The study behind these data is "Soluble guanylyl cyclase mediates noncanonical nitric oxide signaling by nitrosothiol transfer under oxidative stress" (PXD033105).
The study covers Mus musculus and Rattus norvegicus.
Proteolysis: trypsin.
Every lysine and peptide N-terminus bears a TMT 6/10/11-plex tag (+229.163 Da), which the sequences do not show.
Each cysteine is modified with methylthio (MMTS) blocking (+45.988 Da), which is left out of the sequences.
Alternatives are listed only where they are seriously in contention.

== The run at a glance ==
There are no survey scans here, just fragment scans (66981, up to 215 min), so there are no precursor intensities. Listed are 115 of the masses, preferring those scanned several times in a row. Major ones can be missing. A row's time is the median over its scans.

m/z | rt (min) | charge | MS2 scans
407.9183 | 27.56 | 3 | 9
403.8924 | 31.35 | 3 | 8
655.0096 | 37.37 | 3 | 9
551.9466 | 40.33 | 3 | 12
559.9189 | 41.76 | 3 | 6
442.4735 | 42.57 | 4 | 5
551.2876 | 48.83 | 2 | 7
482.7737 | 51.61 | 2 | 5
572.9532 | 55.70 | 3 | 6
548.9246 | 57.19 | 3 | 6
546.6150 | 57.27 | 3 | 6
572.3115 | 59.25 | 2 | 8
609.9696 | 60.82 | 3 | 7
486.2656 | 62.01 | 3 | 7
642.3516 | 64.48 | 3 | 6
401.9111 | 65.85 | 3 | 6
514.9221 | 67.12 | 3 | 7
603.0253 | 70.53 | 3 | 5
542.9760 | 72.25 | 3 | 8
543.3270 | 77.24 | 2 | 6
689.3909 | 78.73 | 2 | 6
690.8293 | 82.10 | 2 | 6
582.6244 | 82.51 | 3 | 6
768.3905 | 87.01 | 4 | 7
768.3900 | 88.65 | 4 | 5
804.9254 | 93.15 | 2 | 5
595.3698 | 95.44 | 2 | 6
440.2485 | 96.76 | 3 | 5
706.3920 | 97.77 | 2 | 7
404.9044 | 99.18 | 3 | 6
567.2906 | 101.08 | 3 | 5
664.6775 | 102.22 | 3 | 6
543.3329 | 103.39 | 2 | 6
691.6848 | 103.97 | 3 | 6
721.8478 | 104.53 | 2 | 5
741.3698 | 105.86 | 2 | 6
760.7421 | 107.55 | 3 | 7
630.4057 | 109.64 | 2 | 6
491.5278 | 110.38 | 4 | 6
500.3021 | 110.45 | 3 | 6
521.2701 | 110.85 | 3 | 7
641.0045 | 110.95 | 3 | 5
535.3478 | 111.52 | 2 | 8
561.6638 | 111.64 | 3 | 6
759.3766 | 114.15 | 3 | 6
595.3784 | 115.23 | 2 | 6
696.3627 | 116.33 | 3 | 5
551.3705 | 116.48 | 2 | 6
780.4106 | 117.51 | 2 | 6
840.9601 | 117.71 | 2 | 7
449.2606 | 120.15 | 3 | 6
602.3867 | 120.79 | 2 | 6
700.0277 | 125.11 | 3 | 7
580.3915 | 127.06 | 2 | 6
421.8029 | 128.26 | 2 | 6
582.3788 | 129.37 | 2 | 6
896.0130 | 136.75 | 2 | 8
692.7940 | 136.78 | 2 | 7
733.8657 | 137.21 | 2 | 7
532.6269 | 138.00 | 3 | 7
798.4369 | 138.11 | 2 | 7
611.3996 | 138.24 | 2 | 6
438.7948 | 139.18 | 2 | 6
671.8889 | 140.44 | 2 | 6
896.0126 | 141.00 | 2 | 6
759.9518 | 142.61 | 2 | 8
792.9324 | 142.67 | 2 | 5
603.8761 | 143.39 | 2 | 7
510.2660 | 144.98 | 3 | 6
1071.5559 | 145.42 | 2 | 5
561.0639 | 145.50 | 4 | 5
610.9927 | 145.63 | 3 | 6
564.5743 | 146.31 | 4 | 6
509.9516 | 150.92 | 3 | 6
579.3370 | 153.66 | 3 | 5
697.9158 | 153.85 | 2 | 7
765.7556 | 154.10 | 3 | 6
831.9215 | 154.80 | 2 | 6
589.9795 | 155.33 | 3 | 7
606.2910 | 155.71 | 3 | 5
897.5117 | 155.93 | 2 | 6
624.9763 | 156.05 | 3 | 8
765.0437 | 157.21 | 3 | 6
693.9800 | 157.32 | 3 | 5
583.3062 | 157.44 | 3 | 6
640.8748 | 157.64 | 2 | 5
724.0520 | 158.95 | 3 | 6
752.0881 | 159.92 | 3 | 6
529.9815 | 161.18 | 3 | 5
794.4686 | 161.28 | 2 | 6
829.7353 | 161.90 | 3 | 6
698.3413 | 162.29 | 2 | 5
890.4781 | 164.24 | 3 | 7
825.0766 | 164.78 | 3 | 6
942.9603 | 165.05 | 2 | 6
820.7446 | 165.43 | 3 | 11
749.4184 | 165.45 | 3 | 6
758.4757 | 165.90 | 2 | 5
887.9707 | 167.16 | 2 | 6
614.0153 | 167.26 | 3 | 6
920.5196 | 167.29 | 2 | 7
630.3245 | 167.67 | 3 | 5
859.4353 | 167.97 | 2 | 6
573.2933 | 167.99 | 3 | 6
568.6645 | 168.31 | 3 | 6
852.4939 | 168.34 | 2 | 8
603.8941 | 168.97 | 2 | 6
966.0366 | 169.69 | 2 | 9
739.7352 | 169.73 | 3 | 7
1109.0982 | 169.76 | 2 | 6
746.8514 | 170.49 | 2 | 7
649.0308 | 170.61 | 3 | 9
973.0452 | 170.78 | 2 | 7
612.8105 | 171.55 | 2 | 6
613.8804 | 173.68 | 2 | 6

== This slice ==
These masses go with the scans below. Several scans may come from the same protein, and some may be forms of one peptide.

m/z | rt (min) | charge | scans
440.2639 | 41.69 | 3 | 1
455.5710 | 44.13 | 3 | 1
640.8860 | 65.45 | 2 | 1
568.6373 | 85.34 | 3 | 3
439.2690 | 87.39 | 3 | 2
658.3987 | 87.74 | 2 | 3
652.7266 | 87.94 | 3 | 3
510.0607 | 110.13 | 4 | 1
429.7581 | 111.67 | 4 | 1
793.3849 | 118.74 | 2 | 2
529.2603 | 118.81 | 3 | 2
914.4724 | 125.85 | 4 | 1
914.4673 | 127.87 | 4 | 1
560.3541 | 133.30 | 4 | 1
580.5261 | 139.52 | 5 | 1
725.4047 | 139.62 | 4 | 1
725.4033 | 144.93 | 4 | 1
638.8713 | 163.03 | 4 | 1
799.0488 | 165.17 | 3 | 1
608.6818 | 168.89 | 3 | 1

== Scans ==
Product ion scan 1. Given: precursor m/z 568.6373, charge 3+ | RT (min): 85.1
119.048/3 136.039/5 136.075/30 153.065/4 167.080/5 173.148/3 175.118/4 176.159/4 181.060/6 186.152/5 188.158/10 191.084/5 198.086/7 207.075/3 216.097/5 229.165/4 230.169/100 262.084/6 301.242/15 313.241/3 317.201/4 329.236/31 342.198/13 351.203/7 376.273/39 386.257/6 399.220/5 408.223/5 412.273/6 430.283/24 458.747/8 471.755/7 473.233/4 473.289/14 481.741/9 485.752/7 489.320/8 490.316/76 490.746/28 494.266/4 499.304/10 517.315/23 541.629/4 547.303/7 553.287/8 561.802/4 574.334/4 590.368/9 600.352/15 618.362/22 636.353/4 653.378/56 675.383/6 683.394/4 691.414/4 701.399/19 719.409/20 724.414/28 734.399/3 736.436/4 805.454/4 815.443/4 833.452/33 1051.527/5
Fragment matches:
mz,ion
376.273,y1
490.316,y2
653.378,y3
724.414,y4
329.236,b1
430.283,b2
517.315,b3
618.362,b4
719.409,b5
833.452,b6
1051.527,b8
473.289,y2-NH3
636.353,y3-NH3
412.273,b2-H2O
499.304,b3-H2O
600.352,b4-H2O
701.399,b5-H2O
815.443,b6-H2O
301.242,a1
489.320,a3
590.368,a4
691.414,a5
805.454,a6
547.303,prec-CH4SO(3+)
198.086,int TN-H2O
216.097,int TN
262.084,int NM[+15.9949]
136.075,imm. Y
230.169,whole tag
Candidate: VTSTTNM[+15.9949]AYNK (prob. 99%)

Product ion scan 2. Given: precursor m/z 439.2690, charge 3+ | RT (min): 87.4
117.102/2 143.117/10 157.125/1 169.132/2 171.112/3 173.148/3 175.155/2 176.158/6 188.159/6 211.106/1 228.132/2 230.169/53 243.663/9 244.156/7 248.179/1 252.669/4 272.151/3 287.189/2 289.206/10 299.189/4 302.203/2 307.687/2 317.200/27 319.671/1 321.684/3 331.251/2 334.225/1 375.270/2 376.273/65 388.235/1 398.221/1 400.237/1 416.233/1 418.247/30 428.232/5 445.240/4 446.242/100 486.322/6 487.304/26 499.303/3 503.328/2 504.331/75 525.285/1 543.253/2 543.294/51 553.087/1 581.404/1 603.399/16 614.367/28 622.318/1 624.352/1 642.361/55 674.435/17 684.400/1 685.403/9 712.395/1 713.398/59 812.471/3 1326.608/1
Fragment matches:
mz,ion
376.273,y1
504.331,y2
252.669,y2(2+)
603.399,y3
302.203,y3(2+)
674.435,y4
317.200,b1
446.242,b2
543.294,b3
642.361,b4
713.398,b5
812.471,b6
486.322,y2-H2O
487.304,y2-NH3
244.156,y2-NH3(2+)
428.232,b2-H2O
525.285,b3-H2O
624.352,b4-H2O
289.206,a1
418.247,a2
614.367,a4
685.403,a5
143.117,int VA-CO
171.112,int VA
228.132,int VQ
230.169,whole tag
Candidate: SEPVAVQK (prob. 99%)

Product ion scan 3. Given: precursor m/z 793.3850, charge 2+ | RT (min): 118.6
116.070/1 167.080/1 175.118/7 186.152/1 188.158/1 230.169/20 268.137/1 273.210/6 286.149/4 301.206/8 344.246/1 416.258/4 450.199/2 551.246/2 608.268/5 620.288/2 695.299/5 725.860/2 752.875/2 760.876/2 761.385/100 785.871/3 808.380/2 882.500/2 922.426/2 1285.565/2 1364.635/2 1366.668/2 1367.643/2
Fragment matches:
mz,ion
175.118,y1
416.258,y3
1285.565,y11
301.206,b1
450.199,b2
551.246,b3
608.268,b4
695.299,b5
808.380,b6
922.426,b7
286.149,y2-NH3
273.210,a1
761.385,prec-CH4SO(2+)
230.169,whole tag
Candidate: ACTGSLNM[+15.9949]TLQR (prob. 99%)

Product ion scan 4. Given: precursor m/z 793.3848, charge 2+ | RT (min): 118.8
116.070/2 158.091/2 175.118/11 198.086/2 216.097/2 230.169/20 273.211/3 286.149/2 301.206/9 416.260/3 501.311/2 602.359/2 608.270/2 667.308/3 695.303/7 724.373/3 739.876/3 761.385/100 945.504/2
Same precursor as scan 3 and at about the same time. Shared peaks include scan 3's b1, b4, b5, y1 and y3.
Fragment matches:
mz,ion
175.118,y1
416.260,y3
301.206,b1
608.270,b4
695.303,b5
158.091,y1-NH3
286.149,y2-NH3
273.211,a1
667.308,a5
761.385,prec-CH4SO(2+)
230.169,whole tag
Candidate: ACTGSLNM[+15.9949]TLQR (prob. 90%)

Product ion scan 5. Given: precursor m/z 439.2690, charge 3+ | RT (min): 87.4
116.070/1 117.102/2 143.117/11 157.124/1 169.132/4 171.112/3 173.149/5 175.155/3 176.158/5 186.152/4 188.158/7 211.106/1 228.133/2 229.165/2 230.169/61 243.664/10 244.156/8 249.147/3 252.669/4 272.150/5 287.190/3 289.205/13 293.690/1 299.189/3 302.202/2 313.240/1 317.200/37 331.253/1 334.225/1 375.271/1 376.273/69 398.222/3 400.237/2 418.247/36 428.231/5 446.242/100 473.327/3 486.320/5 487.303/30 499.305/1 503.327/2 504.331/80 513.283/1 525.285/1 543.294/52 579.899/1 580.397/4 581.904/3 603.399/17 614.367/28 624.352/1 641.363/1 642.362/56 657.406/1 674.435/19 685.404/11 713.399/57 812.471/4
The same precursor as scan 2 and at about the same time. The peaks in common include that scan's b5, b6, y1, y2, y2(2+), y3, y3(2+) and y4.
Fragment matches:
mz,ion
376.273,y1
504.331,y2
252.669,y2(2+)
603.399,y3
302.202,y3(2+)
674.435,y4
317.200,b1
446.242,b2
543.294,b3
642.362,b4
713.399,b5
812.471,b6
486.320,y2-H2O
487.303,y2-NH3
244.156,y2-NH3(2+)
293.690,y3-NH3(2+)
657.406,y4-NH3
428.231,b2-H2O
525.285,b3-H2O
624.352,b4-H2O
289.205,a1
418.247,a2
614.367,a4
685.404,a5
143.117,int VA-CO
171.112,int VA
228.133,int VQ
230.169,whole tag
Candidate: SEPVAVQK (prob. 99%)

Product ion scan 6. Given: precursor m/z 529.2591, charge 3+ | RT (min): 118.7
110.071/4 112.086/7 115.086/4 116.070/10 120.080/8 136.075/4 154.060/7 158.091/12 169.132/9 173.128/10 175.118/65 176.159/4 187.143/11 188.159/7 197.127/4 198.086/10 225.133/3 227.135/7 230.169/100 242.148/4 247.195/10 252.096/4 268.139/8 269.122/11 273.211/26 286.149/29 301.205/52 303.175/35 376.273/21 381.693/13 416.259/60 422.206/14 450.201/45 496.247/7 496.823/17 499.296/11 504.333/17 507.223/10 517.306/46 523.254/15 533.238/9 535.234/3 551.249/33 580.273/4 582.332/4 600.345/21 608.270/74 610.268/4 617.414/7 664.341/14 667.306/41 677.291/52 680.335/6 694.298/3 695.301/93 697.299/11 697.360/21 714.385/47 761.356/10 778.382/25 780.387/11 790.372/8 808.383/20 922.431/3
Same neutral mass as scan 3, at another charge and at about the same time. Recurring here: that scan's b2, b3, b4, b5, b6, b7, y1 and y3.
Fragment matches:
mz,ion
175.118,y1
303.175,y2
416.259,y3
517.306,y4
664.341,y5
778.382,y6
301.205,b1
450.201,b2
551.249,b3
608.270,b4
695.301,b5
808.383,b6
922.431,b7
158.091,y1-NH3
286.149,y2-NH3
499.296,y4-H2O
600.345,y5-CH4SO
714.385,y6-CH4SO
761.356,y6-NH3
533.238,b3-H2O
677.291,b5-H2O
790.372,b6-H2O
273.211,a1
422.206,a2
580.273,a4
667.306,a5
780.387,a6
523.254,prec-H2O(3+)
242.148,int LQ
112.086,imm. R-NH3
230.169,whole tag
Candidate: ACTGSLNM[+15.9949]TLQR (prob. 99%)

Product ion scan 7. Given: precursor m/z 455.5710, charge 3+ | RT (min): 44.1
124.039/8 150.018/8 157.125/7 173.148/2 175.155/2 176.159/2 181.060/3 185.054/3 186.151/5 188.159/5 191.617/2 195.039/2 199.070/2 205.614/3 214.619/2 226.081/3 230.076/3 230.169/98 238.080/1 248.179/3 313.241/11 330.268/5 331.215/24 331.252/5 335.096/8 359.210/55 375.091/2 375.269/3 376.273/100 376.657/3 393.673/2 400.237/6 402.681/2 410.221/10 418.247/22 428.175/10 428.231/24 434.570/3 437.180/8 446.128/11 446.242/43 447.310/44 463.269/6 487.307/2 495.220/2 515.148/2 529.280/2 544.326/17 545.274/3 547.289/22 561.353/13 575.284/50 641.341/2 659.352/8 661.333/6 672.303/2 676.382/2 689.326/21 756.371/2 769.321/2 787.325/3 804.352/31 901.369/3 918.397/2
Fragment matches:
mz,ion
376.273,y1
447.310,y2
561.353,y3
676.382,y4
359.210,b1
446.242,b2
575.284,b3
689.326,b4
804.352,b5
918.397,b6
544.326,y3-NH3
659.352,y4-NH3
428.231,b2-H2O
672.303,b4-NH3
787.325,b5-NH3
901.369,b6-NH3
331.215,a1
418.247,a2
547.289,a3
661.333,a4
230.076,int ND
230.169,whole tag
Candidate: ESENDNAK (prob. 99%)

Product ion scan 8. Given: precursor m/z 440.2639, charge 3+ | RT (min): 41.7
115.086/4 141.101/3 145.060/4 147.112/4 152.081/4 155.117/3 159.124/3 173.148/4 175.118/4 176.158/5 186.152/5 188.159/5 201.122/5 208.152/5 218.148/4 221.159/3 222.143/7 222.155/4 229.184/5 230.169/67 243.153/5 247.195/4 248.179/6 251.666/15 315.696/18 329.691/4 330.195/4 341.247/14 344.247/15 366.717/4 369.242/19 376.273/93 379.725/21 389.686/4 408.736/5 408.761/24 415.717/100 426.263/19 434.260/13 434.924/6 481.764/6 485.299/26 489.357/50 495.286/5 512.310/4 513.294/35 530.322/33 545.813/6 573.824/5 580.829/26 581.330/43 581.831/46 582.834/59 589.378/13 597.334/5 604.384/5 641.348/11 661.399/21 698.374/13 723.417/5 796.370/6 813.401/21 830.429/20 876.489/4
Fragment matches:
mz,ion
376.273,y1
489.357,y2
604.384,y3
661.399,y4
876.489,y6
530.322,b3
329.691,b4(2+)
830.429,b6
415.717,b6(2+)
426.263,b2-NH3
512.310,b3-H2O
513.294,b3-NH3
641.348,b4-NH3
698.374,b5-NH3
813.401,b6-NH3
434.260,prec-H2O(3+)
145.060,int GS
230.169,whole tag
Candidate: RGSQGDIK (prob. 99%)

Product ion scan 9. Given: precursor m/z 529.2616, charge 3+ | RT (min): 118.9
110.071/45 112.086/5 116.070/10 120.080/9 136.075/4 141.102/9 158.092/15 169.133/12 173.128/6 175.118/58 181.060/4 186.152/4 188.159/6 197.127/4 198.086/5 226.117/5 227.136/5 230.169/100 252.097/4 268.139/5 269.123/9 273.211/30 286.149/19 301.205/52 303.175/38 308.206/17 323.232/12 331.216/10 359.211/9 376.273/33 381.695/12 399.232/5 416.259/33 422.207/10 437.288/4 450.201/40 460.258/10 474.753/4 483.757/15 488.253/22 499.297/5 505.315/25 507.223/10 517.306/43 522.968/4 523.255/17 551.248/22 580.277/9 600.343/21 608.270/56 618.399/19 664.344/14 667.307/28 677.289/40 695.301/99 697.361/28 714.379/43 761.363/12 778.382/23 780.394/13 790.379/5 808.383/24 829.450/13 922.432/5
The same precursor as scan 6 and at about the same time. Shared peaks include that scan's b6, b7, y1, y2, y3, y4, y5 and y6.
Fragment matches:
mz,ion
175.118,y1
303.175,y2
416.259,y3
517.306,y4
664.344,y5
778.382,y6
301.205,b1
450.201,b2
551.248,b3
608.270,b4
695.301,b5
808.383,b6
922.432,b7
158.092,y1-NH3
286.149,y2-NH3
399.232,y3-NH3
499.297,y4-H2O
600.343,y5-CH4SO
714.379,y6-CH4SO
761.363,y6-NH3
677.289,b5-H2O
790.379,b6-H2O
273.211,a1
422.207,a2
580.277,a4
667.307,a5
780.394,a6
523.255,prec-H2O(3+)
112.086,imm. R-NH3
230.169,whole tag
Candidate: ACTGSLNM[+15.9949]TLQR (prob. 99%)

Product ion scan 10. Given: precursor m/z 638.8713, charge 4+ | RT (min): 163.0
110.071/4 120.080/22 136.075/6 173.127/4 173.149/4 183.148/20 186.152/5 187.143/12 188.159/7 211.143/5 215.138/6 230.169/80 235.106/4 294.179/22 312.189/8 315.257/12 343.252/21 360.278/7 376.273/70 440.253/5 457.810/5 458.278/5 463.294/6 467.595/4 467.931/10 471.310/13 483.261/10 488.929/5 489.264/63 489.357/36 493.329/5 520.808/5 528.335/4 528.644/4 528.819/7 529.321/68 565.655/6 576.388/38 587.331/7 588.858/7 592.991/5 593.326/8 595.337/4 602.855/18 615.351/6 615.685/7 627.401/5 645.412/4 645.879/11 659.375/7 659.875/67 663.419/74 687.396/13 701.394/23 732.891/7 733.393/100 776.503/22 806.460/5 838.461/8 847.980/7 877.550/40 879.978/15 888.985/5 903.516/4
Fragment matches:
mz,ion
376.273,y1
489.357,y2
576.388,y3
663.419,y4
776.503,y5
877.550,y6
343.252,b1
471.310,b2
528.335,b3
529.321,b6(2+)
602.855,b7(2+)
659.875,b8(2+)
733.393,b9(2+)
838.461,b11(2+)
888.985,b12(2+)
645.412,y4-H2O
463.294,b5-NH3(2+)
520.808,b6-NH3(2+)
879.978,b12-H2O(2+)
315.257,a1
183.148,int PL-CO
187.143,int LT-CO
211.143,int PL
215.138,int LT
294.179,int PLT-H2O
312.189,int PLT
587.331,int GGKD
120.080,imm. F
230.169,whole tag
Candidate: LQGGKDFNM[+15.9949]PLTISSLK (prob. 99%)

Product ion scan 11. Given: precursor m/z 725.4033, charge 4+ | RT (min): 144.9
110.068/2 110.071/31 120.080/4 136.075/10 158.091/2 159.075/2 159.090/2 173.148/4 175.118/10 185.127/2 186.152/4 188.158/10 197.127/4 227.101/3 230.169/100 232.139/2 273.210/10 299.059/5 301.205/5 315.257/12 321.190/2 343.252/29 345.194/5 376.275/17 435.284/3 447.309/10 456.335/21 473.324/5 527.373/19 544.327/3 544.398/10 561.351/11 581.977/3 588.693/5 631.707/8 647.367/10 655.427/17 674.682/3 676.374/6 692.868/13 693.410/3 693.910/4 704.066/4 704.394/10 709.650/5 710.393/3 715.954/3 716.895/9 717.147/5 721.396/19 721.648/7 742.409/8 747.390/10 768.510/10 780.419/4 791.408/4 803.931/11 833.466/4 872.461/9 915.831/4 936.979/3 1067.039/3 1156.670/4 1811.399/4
Compared with scan 7, this peptide measures about 1533.89 Da heavier. Recurring here: scan 7's y1, y2, y3 and y4.
Fragment matches:
mz,ion
376.275,y1
447.309,y2
561.351,y3
676.374,y4
791.408,y17(3+)
343.252,b1
456.335,b2
527.373,b3
655.427,b4
768.510,b5
1156.670,b9
647.367,b10(2+)
588.693,b12(3+)
631.707,b13(3+)
544.327,y3-NH3
315.257,a1
110.071,imm. H
230.169,whole tag
Candidate: ILAQITGTEHLKESENDNAK (prob. 99%)

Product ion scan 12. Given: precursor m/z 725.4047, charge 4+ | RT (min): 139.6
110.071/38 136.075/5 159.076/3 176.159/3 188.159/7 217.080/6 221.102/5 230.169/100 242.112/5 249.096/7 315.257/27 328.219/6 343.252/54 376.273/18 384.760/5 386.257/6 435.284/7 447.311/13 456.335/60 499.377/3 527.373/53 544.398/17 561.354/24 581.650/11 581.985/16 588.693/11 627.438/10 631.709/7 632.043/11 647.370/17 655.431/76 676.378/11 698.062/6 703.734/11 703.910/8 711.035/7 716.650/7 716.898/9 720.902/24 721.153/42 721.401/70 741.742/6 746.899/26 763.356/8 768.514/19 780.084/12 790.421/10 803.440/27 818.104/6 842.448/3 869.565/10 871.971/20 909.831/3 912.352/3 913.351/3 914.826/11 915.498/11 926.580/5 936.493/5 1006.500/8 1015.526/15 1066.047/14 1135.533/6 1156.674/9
The same precursor as scan 11, but 5 min earlier. The peaks in common include scan 11's b9, b10(2+), b12(3+), b13(3+), y1, y2, y3 and y4.
Fragment matches:
mz,ion
376.273,y1
447.311,y2
561.354,y3
676.378,y4
790.421,y5
1006.500,y7
1135.533,y8
746.899,y9(2+)
803.440,y10(2+)
871.971,y11(2+)
581.650,y11(3+)
936.493,y12(2+)
1015.526,y14(2+)
1066.047,y15(2+)
711.035,y15(3+)
343.252,b1
456.335,b2
527.373,b3
655.431,b4
768.514,b5
869.565,b6
926.580,b7
1156.674,b9
647.370,b10(2+)
703.910,b11(2+)
588.693,b12(3+)
631.709,b13(3+)
703.734,b15(3+)
741.742,b16(3+)
780.084,b17(3+)
818.104,b18(3+)
315.257,a1
499.377,a3
627.438,a4
720.902,prec-H2O(4+)
721.153,prec-NH3(4+)
159.076,int TG
217.080,int ES
110.071,imm. H
230.169,whole tag
581.985,y11(3+) M+1
632.043,b13(3+) M+1
721.401,prec-NH3(4+) M+1
Candidate: ILAQITGTEHLKESENDNAK (prob. 99%)

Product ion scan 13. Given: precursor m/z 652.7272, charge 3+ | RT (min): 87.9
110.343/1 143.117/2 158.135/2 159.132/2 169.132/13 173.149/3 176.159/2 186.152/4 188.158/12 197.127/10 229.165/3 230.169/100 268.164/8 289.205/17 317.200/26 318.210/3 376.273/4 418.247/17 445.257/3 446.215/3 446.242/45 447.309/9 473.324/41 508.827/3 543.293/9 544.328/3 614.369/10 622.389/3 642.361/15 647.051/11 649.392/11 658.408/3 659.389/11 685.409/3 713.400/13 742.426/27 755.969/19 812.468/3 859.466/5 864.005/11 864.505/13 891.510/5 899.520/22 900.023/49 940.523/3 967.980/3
Relative to scan 2, this peptide measures about 640.37 Da heavier. The peaks in common include scan 2's b1, b2, b3, b4, b5, b6 and y1. Moved by the same mass, divided by the ion's charge: scan 2's y3(2+) to 622.389 (y7(2+) here).
Fragment matches:
mz,ion
376.273,y1
473.324,y2
659.389,y4
508.827,y5(2+)
622.389,y7(2+)
755.969,y10(2+)
317.200,b1
446.242,b2
543.293,b3
642.361,b4
713.400,b5
812.468,b6
940.523,b7
649.392,b8(2+)
742.426,b10(2+)
289.205,a1
418.247,a2
614.369,a4
647.051,prec-NH3(3+)
169.132,int PV-CO
197.127,int PV
268.164,int PVA
544.328,int KGE
230.169,whole tag
Candidate: SEPVAVQKGEPK (prob. 99%)

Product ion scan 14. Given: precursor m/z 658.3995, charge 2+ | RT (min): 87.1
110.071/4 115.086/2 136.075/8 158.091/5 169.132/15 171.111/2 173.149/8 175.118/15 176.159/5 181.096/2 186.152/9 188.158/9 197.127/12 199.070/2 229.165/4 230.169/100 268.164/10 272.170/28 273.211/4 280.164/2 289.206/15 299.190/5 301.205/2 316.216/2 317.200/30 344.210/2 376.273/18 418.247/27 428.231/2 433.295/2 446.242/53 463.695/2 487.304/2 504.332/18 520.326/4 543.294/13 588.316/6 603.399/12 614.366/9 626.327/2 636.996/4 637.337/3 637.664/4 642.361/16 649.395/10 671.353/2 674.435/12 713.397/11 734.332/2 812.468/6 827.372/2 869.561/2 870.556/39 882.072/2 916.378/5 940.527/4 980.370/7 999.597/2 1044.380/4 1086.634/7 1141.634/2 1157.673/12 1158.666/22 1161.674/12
The same neutral mass as scan 2, at another charge and at about the same time. Shared peaks include scan 2's b3, b4, b5, b6, y1, y2, y3 and y4.
Fragment matches:
mz,ion
376.273,y1
504.332,y2
603.399,y3
674.435,y4
870.556,y6
999.597,y7
317.200,b1
446.242,b2
543.294,b3
642.361,b4
713.397,b5
812.468,b6
940.527,b7
487.304,y2-NH3
428.231,b2-H2O
289.206,a1
418.247,a2
614.366,a4
649.395,prec-H2O(2+)
169.132,int PV-CO
171.111,int VA
197.127,int PV
268.164,int PVA
230.169,whole tag
Candidate: SEPVAVQK (prob. 99%)

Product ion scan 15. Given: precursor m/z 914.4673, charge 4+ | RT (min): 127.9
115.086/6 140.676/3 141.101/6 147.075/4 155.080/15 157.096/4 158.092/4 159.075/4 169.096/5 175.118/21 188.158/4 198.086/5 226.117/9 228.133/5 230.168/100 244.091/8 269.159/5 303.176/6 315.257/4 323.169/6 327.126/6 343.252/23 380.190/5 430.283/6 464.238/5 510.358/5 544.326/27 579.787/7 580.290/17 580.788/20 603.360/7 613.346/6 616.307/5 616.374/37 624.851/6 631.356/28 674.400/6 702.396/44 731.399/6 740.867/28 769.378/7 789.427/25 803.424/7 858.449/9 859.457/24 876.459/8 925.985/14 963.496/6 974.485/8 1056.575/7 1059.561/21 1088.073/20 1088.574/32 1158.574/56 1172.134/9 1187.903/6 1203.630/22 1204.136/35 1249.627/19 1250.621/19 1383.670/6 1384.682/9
Fragment matches:
mz,ion
175.118,y1
303.176,y2
616.374,y5
731.399,y6
859.457,y7
974.485,y8
1158.574,y10
579.787,y10(2+)
1383.670,y12
740.867,y13(2+)
769.378,y14(2+)
1203.630,y20(2+)
343.252,b1
430.283,b2
544.326,b3
631.356,b4
702.396,b5
789.427,b6
876.459,b7
963.496,b8
1249.627,b12
925.985,b15(2+)
1059.561,b18(2+)
1088.073,b19(2+)
158.092,y1-NH3
613.346,b4-H2O
858.449,b7-H2O
315.257,a1
603.360,a4
674.400,a5
141.101,int AP-CO
155.080,int GP
157.096,int VG
159.075,int SA
169.096,int AP
226.117,int PQ
228.133,int VQ
244.091,int DQ
323.169,int PPQ
380.190,int GPPQ
230.168,whole tag
1088.574,b19(2+) M+1
1204.136,y20(2+) M+1
1250.621,b12 M+1
1384.682,y12 M+1
Candidate: ISNSASSSGTGAPM[+15.9949]KPAVGPPQPSDQDTLVQR (prob. 99%)

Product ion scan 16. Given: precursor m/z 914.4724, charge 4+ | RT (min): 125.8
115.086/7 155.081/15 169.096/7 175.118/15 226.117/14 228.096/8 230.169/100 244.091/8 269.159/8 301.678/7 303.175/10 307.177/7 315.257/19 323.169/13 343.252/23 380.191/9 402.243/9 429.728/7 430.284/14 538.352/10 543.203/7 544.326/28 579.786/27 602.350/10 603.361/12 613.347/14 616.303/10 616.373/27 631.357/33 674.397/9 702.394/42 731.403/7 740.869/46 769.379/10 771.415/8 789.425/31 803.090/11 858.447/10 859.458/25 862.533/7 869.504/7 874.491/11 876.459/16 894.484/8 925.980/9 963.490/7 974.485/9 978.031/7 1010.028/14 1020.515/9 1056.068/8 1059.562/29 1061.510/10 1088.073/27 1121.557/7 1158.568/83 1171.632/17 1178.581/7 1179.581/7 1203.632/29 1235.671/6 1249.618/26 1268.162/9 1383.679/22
The same precursor as scan 15, but 2 min earlier. Recurring here: that scan's y7, y8, y10, y10(2+), y12, y13(2+), y14(2+) and y20(2+).
Fragment matches:
mz,ion
175.118,y1
303.175,y2
402.243,y3
616.373,y5
731.403,y6
859.458,y7
974.485,y8
1061.510,y9
1158.568,y10
579.786,y10(2+)
1383.679,y12
740.869,y13(2+)
769.379,y14(2+)
1203.632,y20(2+)
343.252,b1
430.284,b2
544.326,b3
631.357,b4
702.394,b5
789.425,b6
876.459,b7
963.490,b8
1020.515,b9
1121.557,b10
1178.581,b11
1249.618,b12
925.980,b15(2+)
1010.028,b17(2+)
1059.562,b18(2+)
1088.073,b19(2+)
1171.632,y20-CH4SO(2+)
613.347,b4-H2O
771.415,b6-H2O
858.447,b7-H2O
315.257,a1
603.361,a4
674.397,a5
155.081,int GP
169.096,int AP
226.117,int PQ
244.091,int DQ
323.169,int PPQ
380.191,int GPPQ
543.203,int PSDQD
602.350,int PM[+15.9949]K
869.504,int PM[+15.9949]KPAV
230.169,whole tag
1179.581,b11 M+1
Candidate: ISNSASSSGTGAPM[+15.9949]KPAVGPPQPSDQDTLVQR (prob. 99%)

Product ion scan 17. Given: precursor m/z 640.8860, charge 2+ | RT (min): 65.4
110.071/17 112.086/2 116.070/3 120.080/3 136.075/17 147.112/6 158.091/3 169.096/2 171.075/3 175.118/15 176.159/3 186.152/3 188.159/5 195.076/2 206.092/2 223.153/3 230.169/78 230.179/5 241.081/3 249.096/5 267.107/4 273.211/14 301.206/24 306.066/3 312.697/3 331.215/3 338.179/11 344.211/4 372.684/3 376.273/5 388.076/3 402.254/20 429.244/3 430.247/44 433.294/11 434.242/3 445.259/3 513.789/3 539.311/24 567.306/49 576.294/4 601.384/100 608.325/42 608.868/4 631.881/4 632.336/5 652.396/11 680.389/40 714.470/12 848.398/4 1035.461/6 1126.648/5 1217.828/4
Fragment matches:
mz,ion
376.273,y1
433.294,y2
601.384,y4
714.470,y5
301.206,b1
430.247,b2
567.306,b3
680.389,b4
273.211,a1
402.254,a2
539.311,a3
652.396,a4
631.881,prec-H2O(2+)
169.096,int PA
249.096,int EH-H2O
267.107,int EH
110.071,imm. H
230.169,whole tag
Candidate: AEHIPAGK (prob. 99%)

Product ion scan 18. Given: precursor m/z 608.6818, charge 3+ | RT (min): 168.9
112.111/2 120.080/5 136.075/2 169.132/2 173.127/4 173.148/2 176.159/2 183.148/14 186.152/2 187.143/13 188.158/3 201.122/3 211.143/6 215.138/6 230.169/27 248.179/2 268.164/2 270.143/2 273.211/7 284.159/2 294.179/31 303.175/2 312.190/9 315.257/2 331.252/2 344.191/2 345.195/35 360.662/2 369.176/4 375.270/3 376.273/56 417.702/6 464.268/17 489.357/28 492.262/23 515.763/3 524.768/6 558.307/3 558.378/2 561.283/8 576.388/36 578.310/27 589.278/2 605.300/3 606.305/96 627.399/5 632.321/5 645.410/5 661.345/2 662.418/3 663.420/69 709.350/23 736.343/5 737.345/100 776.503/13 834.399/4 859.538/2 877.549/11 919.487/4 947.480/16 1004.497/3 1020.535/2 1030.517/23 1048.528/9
Relative to scan 10, the neutral mass is about 728.43 Da lighter. Shared peaks include scan 10's y1, y2, y3, y4, y5 and y6.
Fragment matches:
mz,ion
376.273,y1
489.357,y2
576.388,y3
663.420,y4
776.503,y5
877.549,y6
345.195,b1
492.262,b2
606.305,b3
737.345,b4
834.399,b5
947.480,b6
1048.528,b7
558.378,y3-H2O
645.410,y4-H2O
859.538,y6-H2O
589.278,b3-NH3
1030.517,b7-H2O
464.268,a2
578.310,a3
709.350,a4
919.487,a6
1020.535,a7
173.127,int IS-CO
183.148,int PL-CO
187.143,int LT-CO
201.122,int IS
211.143,int PL
215.138,int LT
294.179,int PLT-H2O
312.190,int PLT
120.080,imm. F
230.169,whole tag
Candidate: DFNMPLTISSLK (prob. 99%)

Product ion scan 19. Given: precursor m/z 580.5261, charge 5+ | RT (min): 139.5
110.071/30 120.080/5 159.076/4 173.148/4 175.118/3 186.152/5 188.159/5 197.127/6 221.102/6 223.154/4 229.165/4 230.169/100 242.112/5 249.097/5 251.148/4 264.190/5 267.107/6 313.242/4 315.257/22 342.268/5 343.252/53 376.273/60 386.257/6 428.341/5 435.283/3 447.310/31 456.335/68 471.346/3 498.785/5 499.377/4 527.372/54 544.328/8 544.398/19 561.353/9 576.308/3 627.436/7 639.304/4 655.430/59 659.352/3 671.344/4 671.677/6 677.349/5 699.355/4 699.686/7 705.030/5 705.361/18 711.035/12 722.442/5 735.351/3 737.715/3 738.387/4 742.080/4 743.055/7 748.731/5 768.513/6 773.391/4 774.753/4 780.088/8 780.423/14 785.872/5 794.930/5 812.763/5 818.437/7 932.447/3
Same neutral mass as scan 12, in a different charge state and at about the same time. Recurring here: scan 12's b3, b4, b5, b17(3+), y1, y2, y3 and y15(3+).
Fragment matches:
mz,ion
376.273,y1
447.310,y2
561.353,y3
677.349,y14(3+)
711.035,y15(3+)
748.731,y16(3+)
343.252,b1
456.335,b2
527.372,b3
655.430,b4
768.513,b5
780.088,b17(3+)
544.328,y3-NH3
659.352,y4-NH3
773.391,y5-NH3
738.387,y9-NH3(2+)
794.930,y10-NH3(2+)
315.257,a1
428.341,a2
499.377,a3
627.436,a4
159.076,int TG
223.154,int HL-CO
249.097,int EH-H2O
251.148,int HL
267.107,int EH
471.346,int LK
110.071,imm. H
230.169,whole tag
780.423,b17(3+) M+1
Candidate: ILAQITGTEHLKESENDNAK (prob. 90%)

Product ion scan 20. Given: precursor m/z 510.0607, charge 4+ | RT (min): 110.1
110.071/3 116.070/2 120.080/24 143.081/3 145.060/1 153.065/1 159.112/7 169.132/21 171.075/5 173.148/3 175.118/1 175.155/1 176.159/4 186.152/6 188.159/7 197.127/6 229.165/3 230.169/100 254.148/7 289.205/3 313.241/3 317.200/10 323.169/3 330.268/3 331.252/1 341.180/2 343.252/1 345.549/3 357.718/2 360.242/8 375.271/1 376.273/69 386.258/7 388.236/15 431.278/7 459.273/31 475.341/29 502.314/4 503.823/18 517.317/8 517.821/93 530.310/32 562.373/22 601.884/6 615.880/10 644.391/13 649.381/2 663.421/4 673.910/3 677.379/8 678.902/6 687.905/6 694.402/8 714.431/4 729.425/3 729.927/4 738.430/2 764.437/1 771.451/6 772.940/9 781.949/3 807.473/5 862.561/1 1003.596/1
Fragment matches:
mz,ion
376.273,y1
475.341,y2
562.373,y3
663.421,y4
807.473,y6
1003.596,y8
317.200,b1
388.236,b2
459.273,b3
530.310,b4
677.379,b5
517.821,b6(2+)
615.880,b8(2+)
644.391,b9(2+)
687.905,b10(2+)
738.430,b11(2+)
781.949,b12(2+)
678.902,b10-H2O(2+)
729.425,b11-H2O(2+)
772.940,b12-H2O(2+)
289.205,a1
360.242,a2
431.278,a3
502.314,a4
649.381,a5
143.081,int AA
145.060,int GS
169.132,int PV-CO
197.127,int PV
254.148,int PVG
341.180,int PVGS
120.080,imm. F
230.169,whole tag
729.927,b11-H2O(2+) M+1
Candidate: SAAAFKPVGSTSVK (prob. 99%)

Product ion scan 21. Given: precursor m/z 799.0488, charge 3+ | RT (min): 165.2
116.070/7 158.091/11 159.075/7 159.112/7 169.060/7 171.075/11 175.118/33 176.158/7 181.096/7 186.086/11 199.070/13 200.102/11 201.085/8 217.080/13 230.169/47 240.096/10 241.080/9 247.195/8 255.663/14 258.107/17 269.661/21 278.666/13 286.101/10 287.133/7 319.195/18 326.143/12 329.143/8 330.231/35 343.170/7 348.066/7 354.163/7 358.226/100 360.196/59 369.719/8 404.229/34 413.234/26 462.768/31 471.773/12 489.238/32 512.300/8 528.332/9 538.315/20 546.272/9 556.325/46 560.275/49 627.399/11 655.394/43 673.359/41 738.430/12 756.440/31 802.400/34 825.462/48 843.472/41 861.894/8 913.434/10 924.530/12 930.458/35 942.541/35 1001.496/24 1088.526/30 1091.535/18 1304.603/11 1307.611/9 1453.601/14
Fragment matches:
mz,ion
175.118,y1
360.196,y3
489.238,y4
560.275,y5
673.359,y6
802.400,y7
930.458,y8
1001.496,y9
1088.526,y10
1304.603,y12
1453.601,y13
358.226,b1
556.325,b3
655.394,b4
756.440,b5
843.472,b6
942.541,b7
1091.535,b8
1307.611,b10
158.091,y1-NH3
343.170,y3-NH3
913.434,y8-NH3
538.315,b3-H2O
738.430,b5-H2O
825.462,b6-H2O
924.530,b7-H2O
330.231,a1
528.332,a3
627.399,a4
159.075,int SA
186.086,int GQ
199.070,int SE-H2O
200.102,int AQ
201.085,int AE
217.080,int SE
240.096,int QE-H2O
258.107,int QE
287.133,int SAQ
329.143,int AQE
230.169,whole tag
Candidate: QPTVTSVCSESAQELAEGQR (prob. 99%)

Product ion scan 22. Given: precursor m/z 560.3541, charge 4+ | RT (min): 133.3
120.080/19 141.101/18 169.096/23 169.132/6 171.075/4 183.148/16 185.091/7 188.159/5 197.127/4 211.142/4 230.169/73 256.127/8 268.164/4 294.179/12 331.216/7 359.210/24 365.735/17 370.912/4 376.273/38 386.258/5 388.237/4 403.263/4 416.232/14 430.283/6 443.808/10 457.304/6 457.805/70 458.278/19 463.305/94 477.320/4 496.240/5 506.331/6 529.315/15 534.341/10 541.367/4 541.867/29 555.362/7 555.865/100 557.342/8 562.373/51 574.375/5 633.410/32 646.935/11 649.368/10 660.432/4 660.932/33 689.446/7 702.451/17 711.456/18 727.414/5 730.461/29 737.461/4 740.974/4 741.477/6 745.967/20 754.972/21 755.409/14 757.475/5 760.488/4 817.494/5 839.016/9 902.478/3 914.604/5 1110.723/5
Fragment matches:
mz,ion
376.273,y1
463.305,y2
562.373,y3
633.410,y4
730.461,y5
365.735,y5(2+)
817.494,y6
359.210,b1
458.278,b2
557.342,b3
914.604,b4
457.805,b4(2+)
506.331,b5(2+)
1110.723,b6
555.865,b6(2+)
660.932,b8(2+)
711.456,b9(2+)
754.972,b10(2+)
839.016,b12(2+)
702.451,b9-H2O(2+)
745.967,b10-H2O(2+)
331.216,a1
430.283,a2
141.101,int PA-CO
169.096,int PA
169.132,int PV-CO
183.148,int PI-CO
185.091,int SP
197.127,int PV
211.142,int PI
256.127,int SPA
268.164,int PAV
294.179,int PVP
230.169,whole tag
Candidate: EVVKPVPITSPAVSK (prob. 99%)

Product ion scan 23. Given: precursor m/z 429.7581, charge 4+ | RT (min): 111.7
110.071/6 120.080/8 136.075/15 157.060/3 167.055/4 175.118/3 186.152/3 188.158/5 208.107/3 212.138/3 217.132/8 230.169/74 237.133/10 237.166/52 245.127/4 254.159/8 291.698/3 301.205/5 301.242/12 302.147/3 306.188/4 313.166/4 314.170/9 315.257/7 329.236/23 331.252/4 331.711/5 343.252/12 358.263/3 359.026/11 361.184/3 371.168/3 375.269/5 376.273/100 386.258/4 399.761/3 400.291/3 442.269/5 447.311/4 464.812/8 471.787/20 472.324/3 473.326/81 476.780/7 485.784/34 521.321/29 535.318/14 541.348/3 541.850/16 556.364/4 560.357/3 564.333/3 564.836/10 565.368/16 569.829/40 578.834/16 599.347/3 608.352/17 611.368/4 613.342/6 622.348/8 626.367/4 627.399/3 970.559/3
Fragment matches:
mz,ion
376.273,y1
473.326,y2
237.166,y2(2+)
560.357,y3
329.236,b1
291.698,b3(2+)
442.269,b6(2+)
970.559,b7
485.784,b7(2+)
535.318,b8(2+)
578.834,b9(2+)
622.348,b10(2+)
358.263,y1-H2O
565.368,b3-NH3
331.711,b4-NH3(2+)
476.780,b7-H2O(2+)
569.829,b9-H2O(2+)
613.342,b10-H2O(2+)
301.242,a1
217.132,int PF-CO
245.127,int PF
254.159,int PR
302.147,int PFG
120.080,imm. F
230.169,whole tag
Candidate: VPRPFGSVSSPK (prob. 99%)

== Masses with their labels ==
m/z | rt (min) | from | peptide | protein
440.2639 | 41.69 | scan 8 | RGSQGDIK | Pdlim5
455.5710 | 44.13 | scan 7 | ESENDNAK | Pdlim5
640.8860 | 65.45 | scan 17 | AEHIPAGK | Pdlim5
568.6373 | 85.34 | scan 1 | VTSTTNM[+15.9949]AYNK | Pdlim5
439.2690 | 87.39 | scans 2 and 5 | SEPVAVQK | Pdlim5
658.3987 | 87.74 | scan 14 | SEPVAVQK | Pdlim5
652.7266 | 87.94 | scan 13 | SEPVAVQKGEPK | Pdlim5
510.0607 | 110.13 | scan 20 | SAAAFKPVGSTSVK | Pdlim5
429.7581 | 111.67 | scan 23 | VPRPFGSVSSPK | Pdlim5
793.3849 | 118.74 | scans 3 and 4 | ACTGSLNM[+15.9949]TLQR | Pdlim5
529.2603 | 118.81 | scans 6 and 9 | ACTGSLNM[+15.9949]TLQR | Pdlim5
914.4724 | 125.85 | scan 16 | ISNSASSSGTGAPM[+15.9949]KPAVGPPQPSDQDTLVQR | Pdlim5
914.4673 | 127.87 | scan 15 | ISNSASSSGTGAPM[+15.9949]KPAVGPPQPSDQDTLVQR | Pdlim5
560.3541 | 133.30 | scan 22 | EVVKPVPITSPAVSK | Pdlim5
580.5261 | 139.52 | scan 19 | ILAQITGTEHLKESENDNAK | Pdlim5
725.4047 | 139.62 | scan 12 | ILAQITGTEHLKESENDNAK | Pdlim5
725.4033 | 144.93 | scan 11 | ILAQITGTEHLKESENDNAK | Pdlim5
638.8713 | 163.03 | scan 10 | LQGGKDFNM[+15.9949]PLTISSLK | Pdlim5
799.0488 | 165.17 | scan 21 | QPTVTSVCSESAQELAEGQR | Pdlim5
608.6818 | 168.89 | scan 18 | DFNMPLTISSLK | Pdlim5

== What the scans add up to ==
- Scans 1, 2, 3, 4, 5, 6, 7, 8, 9, 10, 11, 12, 13, 14, 15, 16, 17, 18, 19, 20, 21, 22 and 23: 15 peptides of PDZ and LIM domain protein 5 (Pdlim5, Q62920, Rattus norvegicus). These scans cover residues 18-34, 72-83, 90-139, 206-233, 285-304, 341-354 and 371-410 of its 591 residues.